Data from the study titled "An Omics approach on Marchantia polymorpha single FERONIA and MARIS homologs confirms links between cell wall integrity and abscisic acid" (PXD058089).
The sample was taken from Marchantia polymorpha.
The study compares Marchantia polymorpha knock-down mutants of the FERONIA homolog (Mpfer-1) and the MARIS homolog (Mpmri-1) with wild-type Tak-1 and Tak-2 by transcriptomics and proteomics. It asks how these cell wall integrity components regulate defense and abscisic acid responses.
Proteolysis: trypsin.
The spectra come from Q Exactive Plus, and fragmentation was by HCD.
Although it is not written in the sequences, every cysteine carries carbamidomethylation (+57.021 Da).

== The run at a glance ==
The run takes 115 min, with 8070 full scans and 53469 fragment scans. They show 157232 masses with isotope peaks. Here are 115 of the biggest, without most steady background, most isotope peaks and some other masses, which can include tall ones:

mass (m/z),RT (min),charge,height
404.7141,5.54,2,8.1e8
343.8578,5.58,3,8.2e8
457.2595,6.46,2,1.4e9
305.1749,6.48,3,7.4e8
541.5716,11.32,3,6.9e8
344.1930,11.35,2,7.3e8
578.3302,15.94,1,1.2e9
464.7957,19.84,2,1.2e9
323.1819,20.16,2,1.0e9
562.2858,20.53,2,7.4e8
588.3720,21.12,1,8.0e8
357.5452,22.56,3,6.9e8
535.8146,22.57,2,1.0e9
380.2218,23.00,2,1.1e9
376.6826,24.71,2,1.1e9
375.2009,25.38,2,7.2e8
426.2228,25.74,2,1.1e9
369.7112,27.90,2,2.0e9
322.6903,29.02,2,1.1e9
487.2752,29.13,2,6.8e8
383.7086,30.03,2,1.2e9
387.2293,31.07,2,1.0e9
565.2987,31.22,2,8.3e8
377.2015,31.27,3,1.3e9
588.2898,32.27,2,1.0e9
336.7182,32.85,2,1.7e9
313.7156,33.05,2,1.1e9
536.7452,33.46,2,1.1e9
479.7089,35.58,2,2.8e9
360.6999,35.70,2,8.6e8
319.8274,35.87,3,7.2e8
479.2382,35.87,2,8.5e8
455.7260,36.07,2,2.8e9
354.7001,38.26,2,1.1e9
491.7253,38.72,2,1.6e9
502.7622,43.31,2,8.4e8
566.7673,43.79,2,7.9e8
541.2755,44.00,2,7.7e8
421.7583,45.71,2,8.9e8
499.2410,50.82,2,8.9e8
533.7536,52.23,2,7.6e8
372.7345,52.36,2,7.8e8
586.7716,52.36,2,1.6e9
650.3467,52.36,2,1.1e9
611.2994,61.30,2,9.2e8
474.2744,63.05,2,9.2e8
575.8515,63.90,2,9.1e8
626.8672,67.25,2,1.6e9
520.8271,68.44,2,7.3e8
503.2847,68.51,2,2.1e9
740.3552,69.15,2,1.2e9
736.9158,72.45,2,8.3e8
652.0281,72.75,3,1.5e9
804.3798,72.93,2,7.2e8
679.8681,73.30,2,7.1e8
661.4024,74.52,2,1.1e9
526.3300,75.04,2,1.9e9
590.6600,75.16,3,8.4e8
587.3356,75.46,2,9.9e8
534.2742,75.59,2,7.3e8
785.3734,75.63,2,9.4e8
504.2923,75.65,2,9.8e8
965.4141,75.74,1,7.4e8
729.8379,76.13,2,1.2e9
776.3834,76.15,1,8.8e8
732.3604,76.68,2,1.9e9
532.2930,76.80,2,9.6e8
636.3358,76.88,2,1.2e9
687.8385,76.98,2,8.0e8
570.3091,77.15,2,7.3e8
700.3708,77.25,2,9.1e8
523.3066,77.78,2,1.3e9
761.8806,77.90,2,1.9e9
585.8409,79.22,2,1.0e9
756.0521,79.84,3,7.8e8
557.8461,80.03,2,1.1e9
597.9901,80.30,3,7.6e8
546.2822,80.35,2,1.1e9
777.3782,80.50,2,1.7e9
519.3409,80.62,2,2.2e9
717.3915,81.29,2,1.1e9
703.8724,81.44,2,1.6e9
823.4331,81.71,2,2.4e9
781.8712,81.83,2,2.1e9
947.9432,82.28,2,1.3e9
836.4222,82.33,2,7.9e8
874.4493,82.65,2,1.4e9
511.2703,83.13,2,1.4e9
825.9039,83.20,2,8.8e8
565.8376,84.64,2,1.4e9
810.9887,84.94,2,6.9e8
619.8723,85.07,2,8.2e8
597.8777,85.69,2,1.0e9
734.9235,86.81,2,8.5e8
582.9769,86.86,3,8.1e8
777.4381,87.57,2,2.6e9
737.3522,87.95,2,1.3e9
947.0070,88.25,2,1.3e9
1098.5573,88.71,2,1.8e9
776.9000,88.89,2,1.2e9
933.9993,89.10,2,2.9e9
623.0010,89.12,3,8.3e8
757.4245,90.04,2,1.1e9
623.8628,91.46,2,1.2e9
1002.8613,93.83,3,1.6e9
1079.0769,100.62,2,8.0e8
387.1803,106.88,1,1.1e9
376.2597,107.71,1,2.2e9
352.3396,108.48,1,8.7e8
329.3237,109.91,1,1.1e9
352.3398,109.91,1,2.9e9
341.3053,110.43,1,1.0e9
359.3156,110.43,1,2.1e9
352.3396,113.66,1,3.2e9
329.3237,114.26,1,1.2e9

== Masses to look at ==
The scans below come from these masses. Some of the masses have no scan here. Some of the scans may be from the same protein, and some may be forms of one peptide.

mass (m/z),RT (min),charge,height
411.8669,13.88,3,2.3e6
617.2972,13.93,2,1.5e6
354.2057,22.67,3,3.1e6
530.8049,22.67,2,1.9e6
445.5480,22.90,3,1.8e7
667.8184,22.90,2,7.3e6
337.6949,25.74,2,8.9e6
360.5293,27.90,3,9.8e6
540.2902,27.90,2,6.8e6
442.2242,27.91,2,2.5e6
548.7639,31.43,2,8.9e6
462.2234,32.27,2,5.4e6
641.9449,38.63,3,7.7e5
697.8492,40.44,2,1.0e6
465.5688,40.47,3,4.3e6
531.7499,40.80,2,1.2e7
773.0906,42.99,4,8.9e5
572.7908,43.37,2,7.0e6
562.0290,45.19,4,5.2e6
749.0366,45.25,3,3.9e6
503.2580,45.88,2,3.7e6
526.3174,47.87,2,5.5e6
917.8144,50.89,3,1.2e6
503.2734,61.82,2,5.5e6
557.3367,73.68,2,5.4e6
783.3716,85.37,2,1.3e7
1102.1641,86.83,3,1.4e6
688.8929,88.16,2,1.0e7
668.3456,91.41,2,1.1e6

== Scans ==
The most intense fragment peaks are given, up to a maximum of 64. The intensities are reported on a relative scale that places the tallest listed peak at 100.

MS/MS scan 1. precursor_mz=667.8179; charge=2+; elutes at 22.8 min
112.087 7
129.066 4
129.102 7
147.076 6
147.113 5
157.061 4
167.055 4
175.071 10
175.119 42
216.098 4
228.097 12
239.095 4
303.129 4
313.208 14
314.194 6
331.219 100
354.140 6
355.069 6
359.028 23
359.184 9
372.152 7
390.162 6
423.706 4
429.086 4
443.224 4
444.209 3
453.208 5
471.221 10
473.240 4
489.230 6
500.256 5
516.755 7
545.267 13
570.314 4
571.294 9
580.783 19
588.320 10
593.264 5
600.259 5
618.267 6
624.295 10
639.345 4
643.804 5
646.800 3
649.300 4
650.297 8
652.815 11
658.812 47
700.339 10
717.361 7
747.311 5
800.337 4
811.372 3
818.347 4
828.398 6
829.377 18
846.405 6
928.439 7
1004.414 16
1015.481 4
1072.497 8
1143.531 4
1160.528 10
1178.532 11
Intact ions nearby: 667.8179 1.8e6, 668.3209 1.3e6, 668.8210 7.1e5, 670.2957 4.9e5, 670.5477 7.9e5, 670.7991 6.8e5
Ranking:
1) SSAGSVEEAADRR (confidence 99%)
Protein: MalT-like TPR region domain-containing protein (AXG93_4295s1260, A0A176WC15)
Identified fragments: imm(R-NH3) = 112.087, AG internal = 129.066, a2 = 147.076, b2-H2O = 157.061, b2 = 175.071, y1 = 175.119, SAG internal = 216.098, b3-H2O = 228.097, b4 = 303.129, y2-H2O = 313.208, y2-NH3 = 314.194, y2 = 331.219, y6++ = 359.184, b5-H2O = 372.152, b5 = 390.162, y7++ = 423.706, b6-H2O = 471.221, y8++ = 473.240, b6 = 489.230, y4-NH3 = 500.256, y9++ = 516.755, y10++ = 545.267, y5-H2O = 570.314, y5-NH3 = 571.294, y11++ = 580.783, y5 = 588.320, b7-H2O = 600.259, b7 = 618.267, y12++ = 624.295, precursor-H2O++ = 658.812, y6-NH3 = 700.339, y6 = 717.361, b8 = 747.311, b9-H2O = 800.337, b9 = 818.347, y7-H2O = 828.398, y7-NH3 = 829.377, y7 = 846.405, y8-NH3 = 928.439, b11 = 1004.414, y9-NH3 = 1015.481, y10-NH3 = 1072.497, y11-NH3 = 1143.531

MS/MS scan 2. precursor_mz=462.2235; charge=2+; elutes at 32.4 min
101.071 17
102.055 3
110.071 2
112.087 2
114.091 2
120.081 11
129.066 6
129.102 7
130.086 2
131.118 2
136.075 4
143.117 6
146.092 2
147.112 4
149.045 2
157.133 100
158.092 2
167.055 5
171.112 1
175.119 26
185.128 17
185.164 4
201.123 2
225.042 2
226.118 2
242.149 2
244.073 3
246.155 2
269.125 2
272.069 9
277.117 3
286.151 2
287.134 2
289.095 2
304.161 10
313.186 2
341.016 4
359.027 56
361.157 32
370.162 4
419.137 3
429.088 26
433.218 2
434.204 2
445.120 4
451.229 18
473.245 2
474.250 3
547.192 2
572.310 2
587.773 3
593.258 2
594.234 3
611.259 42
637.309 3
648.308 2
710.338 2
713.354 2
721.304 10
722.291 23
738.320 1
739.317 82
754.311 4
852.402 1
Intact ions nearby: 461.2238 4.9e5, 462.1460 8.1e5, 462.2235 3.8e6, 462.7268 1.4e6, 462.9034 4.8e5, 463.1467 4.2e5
Ranking:
1) AIQCFER (confidence 99%)
Protein: MalT-like TPR region domain-containing protein (AXG93_4295s1260, A0A176WC15)
Identified fragments: imm(Q) = 101.071, imm(E) = 102.055, imm(R-NH3) = 112.087, imm(F) = 120.081, a2 = 157.133, y1-NH3 = 158.092, y1 = 175.119, b2 = 185.128, IQ internal = 242.149, FE internal = 277.117, y2-H2O = 286.151, y2-NH3 = 287.134, QC internal = 289.095, y2 = 304.161, b3 = 313.186, y5-H2O++ = 361.157, y5++ = 370.162, y3-H2O = 433.218, y3-NH3 = 434.204, y3 = 451.229, y4-NH3 = 594.234, y4 = 611.259, y5-H2O = 721.304, y5-NH3 = 722.291, y5 = 739.317, y6 = 852.402

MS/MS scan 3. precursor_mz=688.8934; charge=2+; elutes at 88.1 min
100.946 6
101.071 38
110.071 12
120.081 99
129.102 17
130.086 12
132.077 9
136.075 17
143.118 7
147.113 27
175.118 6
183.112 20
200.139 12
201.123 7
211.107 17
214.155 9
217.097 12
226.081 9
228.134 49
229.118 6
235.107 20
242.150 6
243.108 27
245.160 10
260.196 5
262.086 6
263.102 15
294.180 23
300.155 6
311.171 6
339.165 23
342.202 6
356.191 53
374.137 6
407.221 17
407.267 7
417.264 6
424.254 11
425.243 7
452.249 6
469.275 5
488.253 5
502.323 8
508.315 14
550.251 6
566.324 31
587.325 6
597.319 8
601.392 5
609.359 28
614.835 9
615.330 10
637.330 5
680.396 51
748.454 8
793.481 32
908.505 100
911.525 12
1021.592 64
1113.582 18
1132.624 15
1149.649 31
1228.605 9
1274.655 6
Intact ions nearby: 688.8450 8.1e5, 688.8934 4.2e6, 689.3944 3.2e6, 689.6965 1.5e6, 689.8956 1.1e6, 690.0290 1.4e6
Ranking:
1) LNQLDLATTLFK (confidence 99%)
Protein: Pentacotripeptide-repeat region of PRORP domain-containing protein (AXG93_4102s1040, A0A176VYQ6)
Identified fragments: imm(Q) = 101.071, imm(F) = 120.081, y1-H2O = 129.102, y1-NH3 = 130.086, y1 = 147.113, a2 = 200.139, LD-CO internal = 201.123, b2-NH3 = 211.107, QL-CO internal = 214.155, b2 = 228.134, LD internal = 229.118, QL internal = 242.150, NQ internal = 243.108, y2 = 294.180, DLA internal = 300.155, b3-NH3 = 339.165, LDL internal = 342.202, b3 = 356.191, y3 = 407.267, b4-NH3 = 452.249, b4 = 469.275, y4 = 508.315, y10-H2O++ = 566.324, y5 = 609.359, y6 = 680.396, y7 = 793.481, y8 = 908.505, y9 = 1021.592, y10-NH3 = 1132.624, y10 = 1149.649
Probable second peptide in the scan: FDNSYFVELIK, charge 2, m/z 687.85; its peaks: y2 = 260.196, b2 = 263.102, y4 = 502.323, y5 = 601.392, y6 = 748.454, y7 = 911.525

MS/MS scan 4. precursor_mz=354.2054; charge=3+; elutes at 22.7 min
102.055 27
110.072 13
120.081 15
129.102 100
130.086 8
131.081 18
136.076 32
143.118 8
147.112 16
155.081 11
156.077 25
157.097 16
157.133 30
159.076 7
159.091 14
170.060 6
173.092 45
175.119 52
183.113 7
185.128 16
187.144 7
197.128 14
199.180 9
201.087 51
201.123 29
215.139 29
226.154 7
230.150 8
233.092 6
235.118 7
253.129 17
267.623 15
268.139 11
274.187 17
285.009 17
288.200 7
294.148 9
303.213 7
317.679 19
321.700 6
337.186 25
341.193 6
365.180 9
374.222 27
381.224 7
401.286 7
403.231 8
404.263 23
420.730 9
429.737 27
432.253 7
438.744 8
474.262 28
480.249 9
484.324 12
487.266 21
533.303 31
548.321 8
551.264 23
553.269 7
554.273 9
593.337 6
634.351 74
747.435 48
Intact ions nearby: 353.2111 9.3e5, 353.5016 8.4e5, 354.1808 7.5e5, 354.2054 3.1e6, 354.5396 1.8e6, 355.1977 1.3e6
Ranking:
1) IAELTETKR (confidence 99%)
Protein: Pentacotripeptide-repeat region of PRORP domain-containing protein (AXG93_4102s1040, A0A176VYQ6)
Identified fragments: imm(E) = 102.055, a2 = 157.133, y1 = 175.119, b2 = 185.128, y2 = 303.213, y5++ = 317.679, y6++ = 374.222, y3 = 404.263, y7-H2O++ = 429.737, y7++ = 438.744, y8++ = 474.262, y4 = 533.303, y5 = 634.351, y6 = 747.435

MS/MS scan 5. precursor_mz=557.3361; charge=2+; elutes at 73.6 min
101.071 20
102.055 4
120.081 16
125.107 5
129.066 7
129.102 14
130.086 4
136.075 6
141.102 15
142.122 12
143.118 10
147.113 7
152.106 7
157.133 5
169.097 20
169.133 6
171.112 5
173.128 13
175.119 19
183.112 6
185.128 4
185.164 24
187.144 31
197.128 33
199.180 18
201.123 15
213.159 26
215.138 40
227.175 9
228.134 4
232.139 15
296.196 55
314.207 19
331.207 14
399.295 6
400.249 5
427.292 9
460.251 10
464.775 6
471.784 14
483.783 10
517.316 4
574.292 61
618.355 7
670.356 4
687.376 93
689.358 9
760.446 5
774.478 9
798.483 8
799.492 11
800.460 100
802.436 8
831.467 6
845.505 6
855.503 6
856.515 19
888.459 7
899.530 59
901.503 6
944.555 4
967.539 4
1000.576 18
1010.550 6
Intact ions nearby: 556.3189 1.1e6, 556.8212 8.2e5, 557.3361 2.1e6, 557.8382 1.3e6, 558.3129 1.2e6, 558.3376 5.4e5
Ranking:
1) LTVLLNEVGR (confidence 99%)
Protein: MalT-like TPR region domain-containing protein (AXG93_4295s1260, A0A176WC15)
Identified fragments: imm(E) = 102.055, TV-CO internal = 173.128, y1 = 175.119, TV-H2O internal = 183.112, VL-CO internal = 185.164, a2 = 187.144, b2-H2O = 197.128, LL-CO internal = 199.180, TV internal = 201.123, VL internal = 213.159, b2 = 215.138, LL internal = 227.175, LN internal = 228.134, y2 = 232.139, b3-H2O = 296.196, b3 = 314.207, y3 = 331.207, a4 = 399.295, b4 = 427.292, y4 = 460.251, y5 = 574.292, y6-NH3 = 670.356, y6 = 687.376, y7 = 800.460, y8 = 899.530, y9 = 1000.576

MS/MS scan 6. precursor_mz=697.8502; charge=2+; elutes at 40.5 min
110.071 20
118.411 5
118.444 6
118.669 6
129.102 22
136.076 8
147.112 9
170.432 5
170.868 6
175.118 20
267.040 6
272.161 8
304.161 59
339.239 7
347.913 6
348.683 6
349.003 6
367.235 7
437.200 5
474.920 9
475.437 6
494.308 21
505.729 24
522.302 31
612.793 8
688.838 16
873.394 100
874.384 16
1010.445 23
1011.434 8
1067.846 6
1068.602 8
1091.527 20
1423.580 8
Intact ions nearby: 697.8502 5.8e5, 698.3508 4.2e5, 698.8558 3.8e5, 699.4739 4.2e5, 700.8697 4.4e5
Ranking:
1) LGTIHPEVEDER (confidence 99%)
Protein: MalT-like TPR region domain-containing protein (AXG93_4295s1260, A0A176WC15)
Identified fragments: imm(H) = 110.071, y1 = 175.118, b3 = 272.161, y2 = 304.161, b4-H2O = 367.235, y7++ = 437.200, a5 = 494.308, y8++ = 505.729, b5 = 522.302, y10++ = 612.793, precursor-H2O++ = 688.838, y7 = 873.394, y8 = 1010.445, b10 = 1091.527

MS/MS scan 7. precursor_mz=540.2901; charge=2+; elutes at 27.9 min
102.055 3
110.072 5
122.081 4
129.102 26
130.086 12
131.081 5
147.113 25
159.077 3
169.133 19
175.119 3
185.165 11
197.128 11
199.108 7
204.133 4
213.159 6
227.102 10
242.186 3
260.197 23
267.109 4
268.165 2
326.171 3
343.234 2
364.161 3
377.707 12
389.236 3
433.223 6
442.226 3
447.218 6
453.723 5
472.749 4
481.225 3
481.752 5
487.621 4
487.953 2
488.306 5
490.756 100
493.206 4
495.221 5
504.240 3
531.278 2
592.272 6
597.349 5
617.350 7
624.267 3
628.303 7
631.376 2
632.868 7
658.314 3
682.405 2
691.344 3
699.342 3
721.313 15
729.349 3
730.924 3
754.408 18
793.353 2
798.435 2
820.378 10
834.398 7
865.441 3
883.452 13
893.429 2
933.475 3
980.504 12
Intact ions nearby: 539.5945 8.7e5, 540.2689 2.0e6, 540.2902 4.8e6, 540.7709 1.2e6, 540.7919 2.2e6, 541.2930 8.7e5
Ranking:
1) VPEHEVELK (confidence 99%)
Protein: Ubiquinol oxidase (Mp_7g11430, A0AAF6BYE9)
Identified fragments: imm(E) = 102.055, imm(H) = 110.072, y1-H2O = 129.102, y1-NH3 = 130.086, y1 = 147.113, a2 = 169.133, b2 = 197.128, PE-CO internal = 199.108, PE internal = 227.102, y2-H2O = 242.186, y2 = 260.197, EH internal = 267.109, b3 = 326.171, PEH internal = 364.161, y6++ = 377.707, y3 = 389.236, y7-H2O++ = 433.223, y7++ = 442.226, y8-H2O++ = 481.752, y4 = 488.306, y8++ = 490.756, PEHE internal = 493.206, EHEV internal = 495.221, b5 = 592.272, y5 = 617.350, b6 = 691.344, PEHEVE internal = 721.313, y6 = 754.408, b7 = 820.378, y7-H2O = 865.441, y7 = 883.452, b8 = 933.475, y8 = 980.504
Probable second peptide in the scan: ARAEAEAQAAM[Oxidation]EEAR, charge 3, m/z 540.59; its peaks: y1 = 175.119, y4 = 504.240, b6 = 628.303, b7 = 699.342, y7 = 793.353

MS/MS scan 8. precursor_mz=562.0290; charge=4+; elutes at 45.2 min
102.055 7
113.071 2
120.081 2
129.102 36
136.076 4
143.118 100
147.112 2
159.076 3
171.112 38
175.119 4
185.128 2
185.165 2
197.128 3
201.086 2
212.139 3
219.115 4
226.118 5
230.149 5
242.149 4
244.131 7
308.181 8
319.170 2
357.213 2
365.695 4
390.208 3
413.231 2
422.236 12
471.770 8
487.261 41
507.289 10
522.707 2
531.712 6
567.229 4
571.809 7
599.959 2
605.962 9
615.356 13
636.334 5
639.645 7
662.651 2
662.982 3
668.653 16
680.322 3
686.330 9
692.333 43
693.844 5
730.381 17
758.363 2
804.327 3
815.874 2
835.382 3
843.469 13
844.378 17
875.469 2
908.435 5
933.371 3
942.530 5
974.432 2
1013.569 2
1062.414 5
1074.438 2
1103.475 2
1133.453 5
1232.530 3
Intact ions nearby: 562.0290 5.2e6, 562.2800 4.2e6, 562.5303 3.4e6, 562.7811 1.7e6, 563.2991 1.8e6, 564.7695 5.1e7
Ranking:
1) GLASTKGDEDEEAVLDKPASGR (confidence 99%)
Protein: DEAD-box RNA helicase (AXG93_3310s1060, A0A176W0W1)
Identified fragments: imm(E) = 102.055, a2 = 143.118, AS internal = 159.076, b2 = 171.112, y1 = 175.119, LA internal = 185.128, EA internal = 201.086, TK-H2O internal = 212.139, TK internal = 230.149, b3 = 242.149, y5++ = 244.131, b7++ = 308.181, y3 = 319.170, LDK internal = 357.213, b8++ = 365.695, y4 = 390.208, y8-H2O++ = 413.231, y8++ = 422.236, y9++ = 471.770, y5 = 487.261, y10++ = 507.289, y11++ = 571.809, y17+++ = 605.962, y12++ = 636.334, y18+++ = 639.645, y19+++ = 668.653, y20+++ = 692.333, y13++ = 693.844, b8 = 730.381, b15++ = 758.363, b16++ = 815.874, y16-H2O++ = 835.382, y8 = 843.469, y16++ = 844.378, y17++ = 908.435, y9 = 942.530, b10 = 974.432, y10 = 1013.569, b11 = 1103.475, b12 = 1232.530

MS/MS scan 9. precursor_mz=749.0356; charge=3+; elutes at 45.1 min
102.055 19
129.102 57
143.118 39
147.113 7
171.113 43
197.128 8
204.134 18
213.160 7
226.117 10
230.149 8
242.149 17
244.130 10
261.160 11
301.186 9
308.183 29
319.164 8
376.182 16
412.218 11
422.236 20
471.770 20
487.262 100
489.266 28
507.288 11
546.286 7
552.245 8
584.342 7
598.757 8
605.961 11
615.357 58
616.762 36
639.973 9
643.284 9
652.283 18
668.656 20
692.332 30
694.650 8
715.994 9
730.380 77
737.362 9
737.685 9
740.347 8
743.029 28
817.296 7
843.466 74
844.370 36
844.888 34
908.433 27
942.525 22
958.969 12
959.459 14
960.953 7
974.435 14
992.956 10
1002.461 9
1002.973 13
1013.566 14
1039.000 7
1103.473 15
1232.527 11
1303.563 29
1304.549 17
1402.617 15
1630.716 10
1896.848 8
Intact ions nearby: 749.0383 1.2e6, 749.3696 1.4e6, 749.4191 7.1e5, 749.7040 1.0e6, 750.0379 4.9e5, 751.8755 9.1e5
The same neutral mass as scan 8, at another charge and at about the same time. The peaks in common include scan 8's y8++, y9, y9++, y10, y10++, y17++, y19+++ and y20+++.
Ranking:
1) GLASTKGDEDEEAVLDKPASGR (confidence 99%)
Protein: DEAD-box RNA helicase (AXG93_3310s1060, A0A176W0W1)
Identified fragments: imm(E) = 102.055, a2 = 143.118, b2 = 171.113, VL internal = 213.160, TK internal = 230.149, b3 = 242.149, y5++ = 244.130, y6++ = 308.183, b5-H2O = 412.218, y8++ = 422.236, y9++ = 471.770, y5 = 487.262, y10++ = 507.288, b11++ = 552.245, b7 = 615.357, b12++ = 616.762, b13-H2O++ = 643.284, b13++ = 652.283, y19+++ = 668.656, y20+++ = 692.332, b8 = 730.380, precursor-H2O+++ = 743.029, y8 = 843.466, y17++ = 908.433, y9 = 942.525, y18++ = 958.969, b10 = 974.435, y19++ = 1002.461, y10 = 1013.566, b11 = 1103.473, b12 = 1232.527, b13 = 1303.563, b14 = 1402.617, b16 = 1630.716

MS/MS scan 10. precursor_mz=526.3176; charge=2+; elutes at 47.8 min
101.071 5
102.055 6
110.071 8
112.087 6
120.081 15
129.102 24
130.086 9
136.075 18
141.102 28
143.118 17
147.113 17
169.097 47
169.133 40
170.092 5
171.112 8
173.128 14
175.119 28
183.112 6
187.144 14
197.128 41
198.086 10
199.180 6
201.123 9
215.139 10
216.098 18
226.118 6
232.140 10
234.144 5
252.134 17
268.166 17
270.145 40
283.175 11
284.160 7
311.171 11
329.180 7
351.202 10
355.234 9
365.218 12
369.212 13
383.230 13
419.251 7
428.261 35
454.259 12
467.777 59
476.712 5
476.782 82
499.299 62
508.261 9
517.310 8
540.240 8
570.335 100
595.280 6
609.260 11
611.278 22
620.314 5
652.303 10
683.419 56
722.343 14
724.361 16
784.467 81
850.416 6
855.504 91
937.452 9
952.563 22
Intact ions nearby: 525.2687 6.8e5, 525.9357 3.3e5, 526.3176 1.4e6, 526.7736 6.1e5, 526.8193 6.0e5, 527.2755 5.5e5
Ranking:
1) VPATLAAGPVR (confidence 99%)
Protein: Malectin-like domain-containing protein (AXG93_1630s1260, A0A176VSB2)
Identified fragments: imm(R-NH3) = 112.087, PA-CO internal = 141.102, PA internal = 169.097, a2 = 169.133, y1 = 175.119, TL-CO internal = 187.144, b2 = 197.128, TL internal = 215.139, AGP internal = 226.118, PAT-H2O internal = 252.134, b3 = 268.166, PAT internal = 270.145, b4-H2O = 351.202, b4 = 369.212, PATL internal = 383.230, y9-H2O++ = 419.251, y4 = 428.261, y10-H2O++ = 467.777, y10++ = 476.782, y5 = 499.299, precursor-H2O++ = 517.310, y6 = 570.335, y7 = 683.419, y8 = 784.467, y9 = 855.504, y10 = 952.563

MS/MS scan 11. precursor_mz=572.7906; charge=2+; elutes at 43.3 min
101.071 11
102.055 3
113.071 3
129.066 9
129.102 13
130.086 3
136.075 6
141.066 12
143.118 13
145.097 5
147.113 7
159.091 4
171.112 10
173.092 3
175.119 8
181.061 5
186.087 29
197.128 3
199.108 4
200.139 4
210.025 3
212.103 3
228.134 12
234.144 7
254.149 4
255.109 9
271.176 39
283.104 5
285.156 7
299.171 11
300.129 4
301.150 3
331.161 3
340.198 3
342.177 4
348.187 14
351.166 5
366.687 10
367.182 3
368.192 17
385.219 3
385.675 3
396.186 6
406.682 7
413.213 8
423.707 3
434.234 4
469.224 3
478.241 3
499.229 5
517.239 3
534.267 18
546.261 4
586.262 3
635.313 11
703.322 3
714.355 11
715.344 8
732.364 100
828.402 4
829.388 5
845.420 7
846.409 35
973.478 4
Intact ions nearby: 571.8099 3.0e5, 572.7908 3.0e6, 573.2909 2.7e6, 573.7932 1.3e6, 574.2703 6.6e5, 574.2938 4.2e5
Ranking:
1) AGGLNPTWNSK (confidence 99%)
Protein: C2 domain-containing protein (MARPO_0015s0136, A0A2R6XGX5)
Identified fragments: a2 = 101.071, b2 = 129.066, y1-H2O = 129.102, y1-NH3 = 130.086, GL-CO internal = 143.118, y1 = 147.113, imm(W) = 159.091, GL internal = 171.112, b3 = 186.087, PT internal = 199.108, LN-CO internal = 200.139, NP internal = 212.103, LN internal = 228.134, y2 = 234.144, a4 = 271.176, GLN internal = 285.156, b4 = 299.171, y3-NH3 = 331.161, GGLN internal = 342.177, y3 = 348.187, y6++ = 366.687, a5 = 385.219, b5-NH3 = 396.186, b5 = 413.213, y7++ = 423.707, NPTW internal = 499.229, y4-NH3 = 517.239, y4 = 534.267, PTWNS internal = 586.262, y5 = 635.313, y6-H2O = 714.355, y6-NH3 = 715.344, y6 = 732.364, y7-H2O = 828.402, y7-NH3 = 829.388, y7 = 846.409

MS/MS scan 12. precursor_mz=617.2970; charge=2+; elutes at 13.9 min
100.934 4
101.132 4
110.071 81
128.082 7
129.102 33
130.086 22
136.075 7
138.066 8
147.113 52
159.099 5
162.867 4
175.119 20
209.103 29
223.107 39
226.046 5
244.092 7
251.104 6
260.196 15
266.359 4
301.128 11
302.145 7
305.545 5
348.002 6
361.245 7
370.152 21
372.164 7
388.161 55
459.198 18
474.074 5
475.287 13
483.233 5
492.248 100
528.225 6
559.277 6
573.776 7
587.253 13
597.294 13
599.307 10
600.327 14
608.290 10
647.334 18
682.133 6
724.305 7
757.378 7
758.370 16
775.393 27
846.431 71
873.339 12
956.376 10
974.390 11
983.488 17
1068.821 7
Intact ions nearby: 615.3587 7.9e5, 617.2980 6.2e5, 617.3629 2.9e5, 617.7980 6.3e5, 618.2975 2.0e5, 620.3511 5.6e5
Ranking:
1) SYHAQGDNTLK (confidence 99%)
Protein: MalT-like TPR region domain-containing protein (AXG93_4295s1260, A0A176WC15)
Identified fragments: imm(H) = 110.071, y1-H2O = 129.102, y1-NH3 = 130.086, imm(Y) = 136.075, y1 = 147.113, HA internal = 209.103, a2 = 223.107, b2 = 251.104, y2 = 260.196, YH internal = 301.128, y3 = 361.245, b3-H2O = 370.152, YHA internal = 372.164, b3 = 388.161, b4 = 459.198, y4 = 475.287, y9++ = 492.248, y10++ = 573.776, b5 = 587.253, precursor-H2O++ = 608.290, y6 = 647.334, y7-H2O = 757.378, y7-NH3 = 758.370, y7 = 775.393, y8 = 846.431, b8 = 873.339, b9-H2O = 956.376, b9 = 974.390, y9 = 983.488

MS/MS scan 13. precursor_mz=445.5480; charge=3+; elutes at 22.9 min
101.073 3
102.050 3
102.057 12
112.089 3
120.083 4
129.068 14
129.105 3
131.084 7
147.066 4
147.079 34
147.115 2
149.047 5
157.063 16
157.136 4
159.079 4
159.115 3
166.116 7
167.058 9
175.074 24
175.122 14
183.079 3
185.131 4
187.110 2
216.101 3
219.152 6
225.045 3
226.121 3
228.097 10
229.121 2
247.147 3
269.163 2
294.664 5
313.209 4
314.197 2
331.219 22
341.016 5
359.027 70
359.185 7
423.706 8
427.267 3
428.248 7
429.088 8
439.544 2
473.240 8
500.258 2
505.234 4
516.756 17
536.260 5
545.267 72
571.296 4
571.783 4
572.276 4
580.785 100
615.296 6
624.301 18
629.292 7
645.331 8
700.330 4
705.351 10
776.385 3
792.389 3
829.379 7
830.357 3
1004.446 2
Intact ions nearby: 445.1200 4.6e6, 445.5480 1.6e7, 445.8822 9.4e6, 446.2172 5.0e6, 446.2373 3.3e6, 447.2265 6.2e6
The same neutral mass as scan 1, in a different charge state and at about the same time. The peaks in common include scan 1's y2, y6++, y7++, y8++, y9++, y10++, y11++ and y12++.
Ranking:
1) SSAGSVEEAADRR (confidence 99%)
Protein: MalT-like TPR region domain-containing protein (AXG93_4295s1260, A0A176WC15)
Identified fragments: b3-H2O = 228.097, y5++ = 294.664, y2-H2O = 313.209, y2-NH3 = 314.197, y2 = 331.219, y6++ = 359.185, y7++ = 423.706, precursor-H2O+++ = 439.544, y8++ = 473.240, y4-NH3 = 500.258, y9++ = 516.756, y10-H2O++ = 536.260, y10++ = 545.267, y5-NH3 = 571.296, y11-H2O++ = 571.783, y11-NH3++ = 572.276, y11++ = 580.785, y12-H2O++ = 615.296, y12++ = 624.301, y6-NH3 = 700.330, y7-NH3 = 829.379

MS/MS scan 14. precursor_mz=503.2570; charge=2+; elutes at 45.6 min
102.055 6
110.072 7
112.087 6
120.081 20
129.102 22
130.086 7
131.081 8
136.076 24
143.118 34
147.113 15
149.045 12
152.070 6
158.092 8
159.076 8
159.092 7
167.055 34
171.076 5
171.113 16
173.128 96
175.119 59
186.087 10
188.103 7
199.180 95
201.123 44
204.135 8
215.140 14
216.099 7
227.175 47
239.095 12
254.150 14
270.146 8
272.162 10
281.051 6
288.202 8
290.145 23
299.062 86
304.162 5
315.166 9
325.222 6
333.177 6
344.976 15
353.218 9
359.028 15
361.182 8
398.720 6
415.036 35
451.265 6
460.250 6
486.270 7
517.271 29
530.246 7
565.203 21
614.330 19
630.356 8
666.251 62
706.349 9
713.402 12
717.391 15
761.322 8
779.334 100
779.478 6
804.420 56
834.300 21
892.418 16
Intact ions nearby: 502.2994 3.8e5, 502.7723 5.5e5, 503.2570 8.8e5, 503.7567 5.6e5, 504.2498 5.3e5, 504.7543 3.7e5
Ranking:
1) LLLTCDDR (confidence 99%)
Protein: C2 domain-containing protein (MARPO_0015s0136, A0A2R6XGX5)
Identified fragments: imm(R-NH3) = 112.087, y1-NH3 = 158.092, y1 = 175.119, a2 = 199.180, b2 = 227.175, y2 = 290.145, y4 = 565.203, y5 = 666.251, y6-H2O = 761.322, y6 = 779.334, y7 = 892.418

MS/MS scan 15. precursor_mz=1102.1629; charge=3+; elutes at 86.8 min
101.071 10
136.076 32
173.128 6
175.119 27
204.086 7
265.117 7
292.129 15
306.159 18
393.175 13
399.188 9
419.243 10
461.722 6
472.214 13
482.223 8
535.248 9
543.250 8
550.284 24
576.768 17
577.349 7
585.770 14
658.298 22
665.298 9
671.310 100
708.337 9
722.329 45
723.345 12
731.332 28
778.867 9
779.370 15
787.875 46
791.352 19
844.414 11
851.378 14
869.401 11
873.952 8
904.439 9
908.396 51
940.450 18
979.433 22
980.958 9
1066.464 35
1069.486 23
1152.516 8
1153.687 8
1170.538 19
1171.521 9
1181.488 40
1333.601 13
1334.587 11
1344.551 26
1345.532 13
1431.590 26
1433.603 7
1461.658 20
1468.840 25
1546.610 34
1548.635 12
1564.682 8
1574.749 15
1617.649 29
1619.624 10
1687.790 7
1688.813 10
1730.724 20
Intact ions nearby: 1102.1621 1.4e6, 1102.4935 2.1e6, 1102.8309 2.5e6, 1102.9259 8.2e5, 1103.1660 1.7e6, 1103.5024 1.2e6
Ranking:
1) RAEDAQPTAETYQILADSYDSAGEGDMLMR (confidence 99%)
Protein: Pentacotripeptide-repeat region of PRORP domain-containing protein (AXG93_4102s1040, A0A176VYQ6)
Identified fragments: imm(Q) = 101.071, imm(Y) = 136.076, y1 = 175.119, TY internal = 265.117, YQ internal = 292.129, y2 = 306.159, TYQ internal = 393.175, PTAE internal = 399.188, y3 = 419.243, b9-H2O++ = 461.722, b4 = 472.214, b10++ = 535.248, b5 = 543.250, y4 = 550.284, b11-H2O++ = 576.768, b11++ = 585.770, b12-H2O++ = 658.298, b6 = 671.310, y6 = 722.329, b13++ = 731.332, b14-H2O++ = 778.867, b14-H2O++ 13C = 779.370, b14++ = 787.875, b15++ = 844.414, y7 = 851.378, b8 = 869.401, y8 = 908.396, b9 = 940.450, y9 = 979.433, b18++ = 980.958, y10 = 1066.464, b10 = 1069.486, b11-H2O = 1152.516, b11 = 1170.538, y11 = 1181.488, b12 = 1333.601, y12 = 1344.551, y13 = 1431.590, b13 = 1461.658, y14 = 1546.610, b14 = 1574.749, y15 = 1617.649, y16 = 1730.724

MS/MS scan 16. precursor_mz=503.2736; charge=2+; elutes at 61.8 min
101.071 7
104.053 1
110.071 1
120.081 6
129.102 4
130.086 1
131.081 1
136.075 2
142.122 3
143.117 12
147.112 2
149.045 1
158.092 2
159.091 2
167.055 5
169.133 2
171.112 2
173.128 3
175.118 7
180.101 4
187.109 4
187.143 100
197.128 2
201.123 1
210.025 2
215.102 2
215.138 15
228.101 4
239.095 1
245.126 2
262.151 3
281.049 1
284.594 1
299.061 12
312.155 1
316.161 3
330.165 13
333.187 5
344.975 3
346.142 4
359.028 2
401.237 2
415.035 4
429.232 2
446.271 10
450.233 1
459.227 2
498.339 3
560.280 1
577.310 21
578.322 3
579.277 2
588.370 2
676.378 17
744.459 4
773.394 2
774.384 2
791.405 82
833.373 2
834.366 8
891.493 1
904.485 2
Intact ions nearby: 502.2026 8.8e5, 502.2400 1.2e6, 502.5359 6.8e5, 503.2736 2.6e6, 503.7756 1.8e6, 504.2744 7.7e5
Ranking:
1) TIDVMLASR (confidence 99%)
Protein: Pentacotripeptide-repeat region of PRORP domain-containing protein (AXG93_4102s1040, A0A176VYQ6)
Identified fragments: imm(M) = 104.053, y1-NH3 = 158.092, y1 = 175.118, DV-CO internal = 187.109, a2 = 187.143, b2-H2O = 197.128, DV internal = 215.102, b2 = 215.138, y2-NH3 = 245.126, y2 = 262.151, b3-H2O = 312.155, y3-NH3 = 316.161, b3 = 330.165, y3 = 333.187, DVM internal = 346.142, a4 = 401.237, b4 = 429.232, y4 = 446.271, IDVM internal = 459.227, y5 = 577.310, y6 = 676.378, y7-H2O = 773.394, y7-NH3 = 774.384, y7 = 791.405, y8 = 904.485

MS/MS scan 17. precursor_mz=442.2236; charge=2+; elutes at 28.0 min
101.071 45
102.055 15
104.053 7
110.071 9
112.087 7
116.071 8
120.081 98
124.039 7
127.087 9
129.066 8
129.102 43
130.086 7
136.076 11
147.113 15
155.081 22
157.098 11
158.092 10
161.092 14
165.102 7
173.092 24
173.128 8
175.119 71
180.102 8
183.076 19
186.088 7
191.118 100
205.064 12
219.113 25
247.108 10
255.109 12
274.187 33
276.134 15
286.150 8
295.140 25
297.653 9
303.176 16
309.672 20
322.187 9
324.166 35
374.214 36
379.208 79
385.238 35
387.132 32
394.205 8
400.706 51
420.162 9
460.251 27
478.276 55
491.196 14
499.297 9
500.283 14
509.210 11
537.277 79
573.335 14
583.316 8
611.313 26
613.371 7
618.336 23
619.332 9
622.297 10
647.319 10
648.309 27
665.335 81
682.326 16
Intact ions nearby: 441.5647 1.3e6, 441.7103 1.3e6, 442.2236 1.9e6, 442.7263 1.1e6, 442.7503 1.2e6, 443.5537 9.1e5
Ranking:
1) AFQYAQR (confidence 99%)
Protein: MalT-like TPR region domain-containing protein (AXG93_4295s1260, A0A176WC15)
Identified fragments: imm(Q) = 101.071, imm(R-NH3) = 112.087, imm(F) = 120.081, imm(Y) = 136.076, y1-NH3 = 158.092, y1 = 175.119, a2 = 191.118, b2 = 219.113, y2-NH3 = 286.150, y2 = 303.176, y3 = 374.214, y4 = 537.277, y5-NH3 = 648.309, y5 = 665.335

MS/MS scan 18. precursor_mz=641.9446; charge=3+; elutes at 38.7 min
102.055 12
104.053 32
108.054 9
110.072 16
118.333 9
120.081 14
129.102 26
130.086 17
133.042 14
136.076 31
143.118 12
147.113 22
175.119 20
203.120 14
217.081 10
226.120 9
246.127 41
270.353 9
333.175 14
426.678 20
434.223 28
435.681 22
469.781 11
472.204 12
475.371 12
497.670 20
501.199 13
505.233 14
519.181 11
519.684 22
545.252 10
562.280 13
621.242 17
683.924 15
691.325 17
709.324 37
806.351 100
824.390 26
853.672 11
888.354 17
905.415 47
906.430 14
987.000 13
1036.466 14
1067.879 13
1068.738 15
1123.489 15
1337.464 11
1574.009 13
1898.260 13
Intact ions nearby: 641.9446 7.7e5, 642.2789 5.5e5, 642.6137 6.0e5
Ranking:
1) QM[Oxidation]HPGAYSMVDEQTGEK (confidence 99%)
Protein: DEAD-box RNA helicase (AXG93_3310s1060, A0A176W0W1)
Identified fragments: imm(E) = 102.055, imm(M) = 104.053, imm(H) = 110.072, y1-H2O = 129.102, y1-NH3 = 130.086, imm(Y) = 136.076, y1 = 147.113, PGA internal = 226.120, y3 = 333.175, y4 = 434.223, b8-H2O++ = 435.681, VDEQ internal = 472.204, b9-H2O++ = 501.199, y5-NH3 = 545.252, y5 = 562.280, b6-NH3 = 621.242, y6 = 691.325, y7 = 806.351, b8 = 888.354, y8 = 905.415, y9 = 1036.466, y10 = 1123.489

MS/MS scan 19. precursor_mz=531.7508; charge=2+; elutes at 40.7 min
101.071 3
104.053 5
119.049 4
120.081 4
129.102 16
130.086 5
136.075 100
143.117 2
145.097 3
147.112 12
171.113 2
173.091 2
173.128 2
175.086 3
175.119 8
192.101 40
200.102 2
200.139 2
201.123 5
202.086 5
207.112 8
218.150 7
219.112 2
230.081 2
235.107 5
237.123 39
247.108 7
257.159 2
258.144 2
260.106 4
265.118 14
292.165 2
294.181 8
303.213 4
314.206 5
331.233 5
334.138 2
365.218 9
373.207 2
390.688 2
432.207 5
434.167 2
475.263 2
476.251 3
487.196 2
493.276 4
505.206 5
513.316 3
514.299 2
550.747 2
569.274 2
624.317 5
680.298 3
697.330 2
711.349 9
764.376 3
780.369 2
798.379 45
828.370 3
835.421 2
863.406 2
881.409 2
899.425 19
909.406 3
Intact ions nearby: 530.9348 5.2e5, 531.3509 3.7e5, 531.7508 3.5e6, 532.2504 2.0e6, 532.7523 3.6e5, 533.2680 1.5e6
Ranking:
1) YTSSMQAFK (confidence 99%)
Protein: ADP/ATP translocase (AXG93_1217s1620, A0A176VT10)
Identified fragments: imm(Q) = 101.071, imm(M) = 104.053, imm(F) = 120.081, y1-H2O = 129.102, y1-NH3 = 130.086, imm(Y) = 136.075, y1 = 147.112, QA internal = 200.102, AF internal = 219.112, a2 = 237.123, b2-H2O = 247.108, MQ internal = 260.106, b2 = 265.118, y2 = 294.181, b3-H2O = 334.138, y3 = 365.218, y7-H2O++ = 390.688, SSMQ internal = 434.167, y4-H2O = 475.263, y4-NH3 = 476.251, y4 = 493.276, y5 = 624.317, y6 = 711.349, y7-H2O = 780.369, y7 = 798.379, y8-H2O = 881.409, y8 = 899.425

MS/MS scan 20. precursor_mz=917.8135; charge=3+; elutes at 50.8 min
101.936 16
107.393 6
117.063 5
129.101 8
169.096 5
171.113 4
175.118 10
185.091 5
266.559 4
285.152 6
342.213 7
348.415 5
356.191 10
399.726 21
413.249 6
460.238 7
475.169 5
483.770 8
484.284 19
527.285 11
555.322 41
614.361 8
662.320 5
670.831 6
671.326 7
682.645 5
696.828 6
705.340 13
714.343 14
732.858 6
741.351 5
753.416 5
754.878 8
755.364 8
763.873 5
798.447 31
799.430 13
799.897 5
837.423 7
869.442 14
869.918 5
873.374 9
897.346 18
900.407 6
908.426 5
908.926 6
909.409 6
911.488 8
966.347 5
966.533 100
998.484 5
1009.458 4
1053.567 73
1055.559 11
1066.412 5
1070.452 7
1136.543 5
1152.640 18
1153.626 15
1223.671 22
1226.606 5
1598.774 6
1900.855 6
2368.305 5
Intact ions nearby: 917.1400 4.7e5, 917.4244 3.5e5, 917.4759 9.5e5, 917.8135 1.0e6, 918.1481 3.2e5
Ranking:
1) KAAAAAAPTSASNNNSVAVSPAPSPAATVR isolated at M+2 (confidence 98%)
Protein: MalT-like TPR region domain-containing protein (AXG93_4295s1260, A0A176WC15)
Identified fragments: AP internal = 169.096, VA internal = 171.113, y1 = 175.118, SP internal = 185.091, b4 = 342.213, y8++ = 399.726, b5 = 413.249, y10++ = 483.770, b6 = 484.284, y11++ = 527.285, b7 = 555.322, y6 = 614.361, b15-NH3++ = 662.320, b15++ = 670.831, b15++ 13C = 671.326, b16-H2O++ = 705.340, b16++ = 714.343, b9 = 753.416, b17-H2O++ = 754.878, b17-NH3++ = 755.364, b17++ = 763.873, y8 = 798.447, b11 = 911.488, y10 = 966.533, y11 = 1053.567, y12 = 1152.640, y13 = 1223.671, b14 = 1226.606

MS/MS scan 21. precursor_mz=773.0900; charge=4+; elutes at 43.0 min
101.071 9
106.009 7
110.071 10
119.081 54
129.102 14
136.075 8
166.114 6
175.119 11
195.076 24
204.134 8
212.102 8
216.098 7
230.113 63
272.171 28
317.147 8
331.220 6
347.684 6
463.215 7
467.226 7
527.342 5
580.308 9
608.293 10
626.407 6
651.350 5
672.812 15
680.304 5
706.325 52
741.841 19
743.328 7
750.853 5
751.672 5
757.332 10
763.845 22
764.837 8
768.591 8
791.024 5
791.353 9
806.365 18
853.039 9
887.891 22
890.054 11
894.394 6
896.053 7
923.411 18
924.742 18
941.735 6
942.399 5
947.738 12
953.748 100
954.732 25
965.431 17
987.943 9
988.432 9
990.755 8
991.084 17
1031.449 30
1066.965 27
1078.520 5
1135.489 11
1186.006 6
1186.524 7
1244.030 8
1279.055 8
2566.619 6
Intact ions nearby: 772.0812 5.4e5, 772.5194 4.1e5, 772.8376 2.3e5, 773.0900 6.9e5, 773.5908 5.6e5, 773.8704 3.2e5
Ranking:
1) TQSSQADTHASEAYEAPSTSSEEYAERR isolated at M+1 (confidence 98%)
Protein: DEAD-box RNA helicase (AXG93_3310s1060, A0A176W0W1)
Identified fragments: imm(Q) = 101.071, imm(H) = 110.071, imm(Y) = 136.075, y2++ = 166.114, y1 = 175.119, b2-H2O = 212.102, QS internal = 216.098, b2 = 230.113, b3 = 317.147, y2 = 331.220, y5++ = 347.684, y12++ = 706.325, y13++ = 741.841, y20+++ = 757.332, precursor-NH3++++ = 768.591, y21+++ = 791.024, y21+++ 13C = 791.353, y14++ = 806.365, y23+++ = 853.039, b17++ = 887.891, y16++ = 923.411, y25+++ = 924.742, y26+++ = 953.748, y17++ = 987.943, y18++ = 1031.449, y19++ = 1066.965, y20++ = 1135.489, y21++ = 1186.006, y23++ = 1279.055

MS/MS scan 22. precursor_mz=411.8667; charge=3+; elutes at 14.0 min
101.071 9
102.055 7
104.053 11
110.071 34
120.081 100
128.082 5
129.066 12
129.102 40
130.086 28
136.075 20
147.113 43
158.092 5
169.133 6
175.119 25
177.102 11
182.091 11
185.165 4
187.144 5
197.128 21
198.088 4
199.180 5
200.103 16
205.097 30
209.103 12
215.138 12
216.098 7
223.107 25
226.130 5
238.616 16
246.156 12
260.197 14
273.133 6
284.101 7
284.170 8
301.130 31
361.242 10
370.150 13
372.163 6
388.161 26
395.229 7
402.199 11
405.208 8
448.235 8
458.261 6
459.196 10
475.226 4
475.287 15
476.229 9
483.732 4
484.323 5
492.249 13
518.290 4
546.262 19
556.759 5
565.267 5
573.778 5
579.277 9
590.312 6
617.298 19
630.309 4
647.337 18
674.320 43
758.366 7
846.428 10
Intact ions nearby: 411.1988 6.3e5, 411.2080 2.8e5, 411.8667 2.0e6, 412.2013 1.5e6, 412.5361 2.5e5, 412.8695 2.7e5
The same neutral mass as scan 12, at another charge and at about the same time. Shared peaks include scan 12's y1, y2, y3, y4, y6, y8, y9++ and y10++.
Ranking:
1) SYHAQGDNTLK (confidence 99%)
Protein: MalT-like TPR region domain-containing protein (AXG93_4295s1260, A0A176WC15)
Identified fragments: imm(Q) = 101.071, imm(H) = 110.071, y1-H2O = 129.102, y1-NH3 = 130.086, imm(Y) = 136.075, y1 = 147.113, a2 = 223.107, y2 = 260.197, y3 = 361.242, b3-H2O = 370.150, YHA internal = 372.163, b3 = 388.161, y4-NH3 = 458.261, b4 = 459.196, y4 = 475.287, y9-NH3++ = 483.732, y9++ = 492.249, y10-NH3++ = 565.267, y10++ = 573.778, y5 = 590.312, precursor++ = 617.298, y6-NH3 = 630.309, y6 = 647.337, y7-NH3 = 758.366, y8 = 846.428

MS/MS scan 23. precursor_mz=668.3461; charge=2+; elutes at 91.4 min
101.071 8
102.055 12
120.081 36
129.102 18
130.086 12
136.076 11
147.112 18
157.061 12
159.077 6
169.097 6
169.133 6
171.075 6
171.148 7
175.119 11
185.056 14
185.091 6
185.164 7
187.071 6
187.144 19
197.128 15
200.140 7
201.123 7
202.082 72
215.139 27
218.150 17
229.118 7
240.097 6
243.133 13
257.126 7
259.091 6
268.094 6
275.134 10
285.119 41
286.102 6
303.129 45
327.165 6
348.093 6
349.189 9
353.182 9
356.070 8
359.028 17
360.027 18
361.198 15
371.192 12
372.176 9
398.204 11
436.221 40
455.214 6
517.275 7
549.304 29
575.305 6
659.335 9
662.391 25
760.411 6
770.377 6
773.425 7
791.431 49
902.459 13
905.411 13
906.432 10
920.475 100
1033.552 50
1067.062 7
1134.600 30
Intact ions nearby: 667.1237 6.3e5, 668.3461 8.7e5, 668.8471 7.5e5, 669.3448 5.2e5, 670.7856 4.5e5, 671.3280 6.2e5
Ranking:
1) SNTLEELLSMAK (confidence 99%)
Protein: MalT-like TPR region domain-containing protein (AXG93_4295s1260, A0A176WC15)
Identified fragments: imm(E) = 102.055, y1-H2O = 129.102, y1-NH3 = 130.086, y1 = 147.112, b2-NH3 = 185.056, TL-CO internal = 187.144, TL-H2O internal = 197.128, y2-H2O = 200.140, y2-NH3 = 201.123, b2 = 202.082, TL internal = 215.139, y2 = 218.150, LE internal = 243.133, EE internal = 259.091, a3 = 275.134, b3-H2O = 285.119, b3-NH3 = 286.102, b3 = 303.129, y3 = 349.189, LEE internal = 372.176, b4-H2O = 398.204, y4 = 436.221, y9++ = 517.275, y5 = 549.304, precursor-H2O++ = 659.335, y6 = 662.391, y7-H2O = 773.425, y7 = 791.431, y8-H2O = 902.459, y8 = 920.475, y9 = 1033.552, y10 = 1134.600

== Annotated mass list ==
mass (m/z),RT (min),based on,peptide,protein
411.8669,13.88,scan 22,SYHAQGDNTLK,MalT-like TPR region domain-containing protein (A0A176WC15)
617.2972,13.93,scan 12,SYHAQGDNTLK,MalT-like TPR region domain-containing protein (A0A176WC15)
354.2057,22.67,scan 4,IAELTETKR,Pentacotripeptide-repeat region of PRORP domain-containing protein (A0A176VYQ6)
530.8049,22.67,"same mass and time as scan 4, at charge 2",IAELTETKR,Pentacotripeptide-repeat region of PRORP domain-containing protein (A0A176VYQ6)
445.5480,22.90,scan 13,SSAGSVEEAADRR,MalT-like TPR region domain-containing protein (A0A176WC15)
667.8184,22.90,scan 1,SSAGSVEEAADRR,MalT-like TPR region domain-containing protein (A0A176WC15)
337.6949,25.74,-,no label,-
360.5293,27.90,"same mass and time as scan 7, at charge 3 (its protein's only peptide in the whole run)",VPEHEVELK,Ubiquinol oxidase (A0AAF6BYE9) (rests on one peptide)
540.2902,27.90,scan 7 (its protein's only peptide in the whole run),VPEHEVELK,Ubiquinol oxidase (A0AAF6BYE9) (rests on one peptide)
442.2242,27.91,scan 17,AFQYAQR,MalT-like TPR region domain-containing protein (A0A176WC15)
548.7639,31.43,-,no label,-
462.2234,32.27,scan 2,AIQCFER,MalT-like TPR region domain-containing protein (A0A176WC15)
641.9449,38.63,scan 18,QM[Oxidation]HPGAYSMVDEQTGEK,DEAD-box RNA helicase (A0A176W0W1)
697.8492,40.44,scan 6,LGTIHPEVEDER,MalT-like TPR region domain-containing protein (A0A176WC15)
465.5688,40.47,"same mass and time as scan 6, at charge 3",LGTIHPEVEDER,MalT-like TPR region domain-containing protein (A0A176WC15)
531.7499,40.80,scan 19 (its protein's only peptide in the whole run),YTSSMQAFK,ADP/ATP translocase (A0A176VT10) (rests on one peptide)
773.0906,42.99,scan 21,TQSSQADTHASEAYEAPSTSSEEYAERR isolated at M+1,DEAD-box RNA helicase (A0A176W0W1)
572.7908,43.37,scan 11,AGGLNPTWNSK,C2 domain-containing protein (A0A2R6XGX5)
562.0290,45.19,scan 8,GLASTKGDEDEEAVLDKPASGR,DEAD-box RNA helicase (A0A176W0W1)
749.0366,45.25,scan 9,GLASTKGDEDEEAVLDKPASGR,DEAD-box RNA helicase (A0A176W0W1)
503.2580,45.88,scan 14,LLLTCDDR,C2 domain-containing protein (A0A2R6XGX5)
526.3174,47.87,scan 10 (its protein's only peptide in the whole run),VPATLAAGPVR,Malectin-like domain-containing protein (A0A176VSB2) (rests on one peptide)
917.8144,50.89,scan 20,KAAAAAAPTSASNNNSVAVSPAPSPAATVR isolated at M+2,MalT-like TPR region domain-containing protein (A0A176WC15)
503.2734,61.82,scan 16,TIDVMLASR,Pentacotripeptide-repeat region of PRORP domain-containing protein (A0A176VYQ6)
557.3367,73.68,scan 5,LTVLLNEVGR,MalT-like TPR region domain-containing protein (A0A176WC15)
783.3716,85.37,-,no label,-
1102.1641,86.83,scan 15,RAEDAQPTAETYQILADSYDSAGEGDMLMR,Pentacotripeptide-repeat region of PRORP domain-containing protein (A0A176VYQ6)
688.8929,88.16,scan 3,LNQLDLATTLFK,Pentacotripeptide-repeat region of PRORP domain-containing protein (A0A176VYQ6)
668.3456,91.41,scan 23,SNTLEELLSMAK,MalT-like TPR region domain-containing protein (A0A176WC15)

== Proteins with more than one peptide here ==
- Scans 1, 2, 5, 6, 12, 13, 17, 20, 22 and 23: 8 peptides of MalT-like TPR region domain-containing protein (AXG93_4295s1260, A0A176WC15). These scans cover residues 47-76, 149-173, 388-400, 583-594, 597-606 and 612-623 of its 668 residues.
- Scans 3, 4, 15 and 16: 4 peptides of Pentacotripeptide-repeat region of PRORP domain-containing protein (AXG93_4102s1040, A0A176VYQ6). These scans cover residues 151-159, 207-218, 427-435 and 504-533 of its 568 residues.
- Scans 8, 9, 18 and 21: 3 peptides of DEAD-box RNA helicase (AXG93_3310s1060, A0A176W0W1). These scans cover residues 128-144, 421-442 and 448-475 of its 995 residues.
- Scans 11 and 14: 2 peptides of C2 domain-containing protein (MARPO_0015s0136, A0A2R6XGX5). These scans cover residues 46-64 of its 226 residues.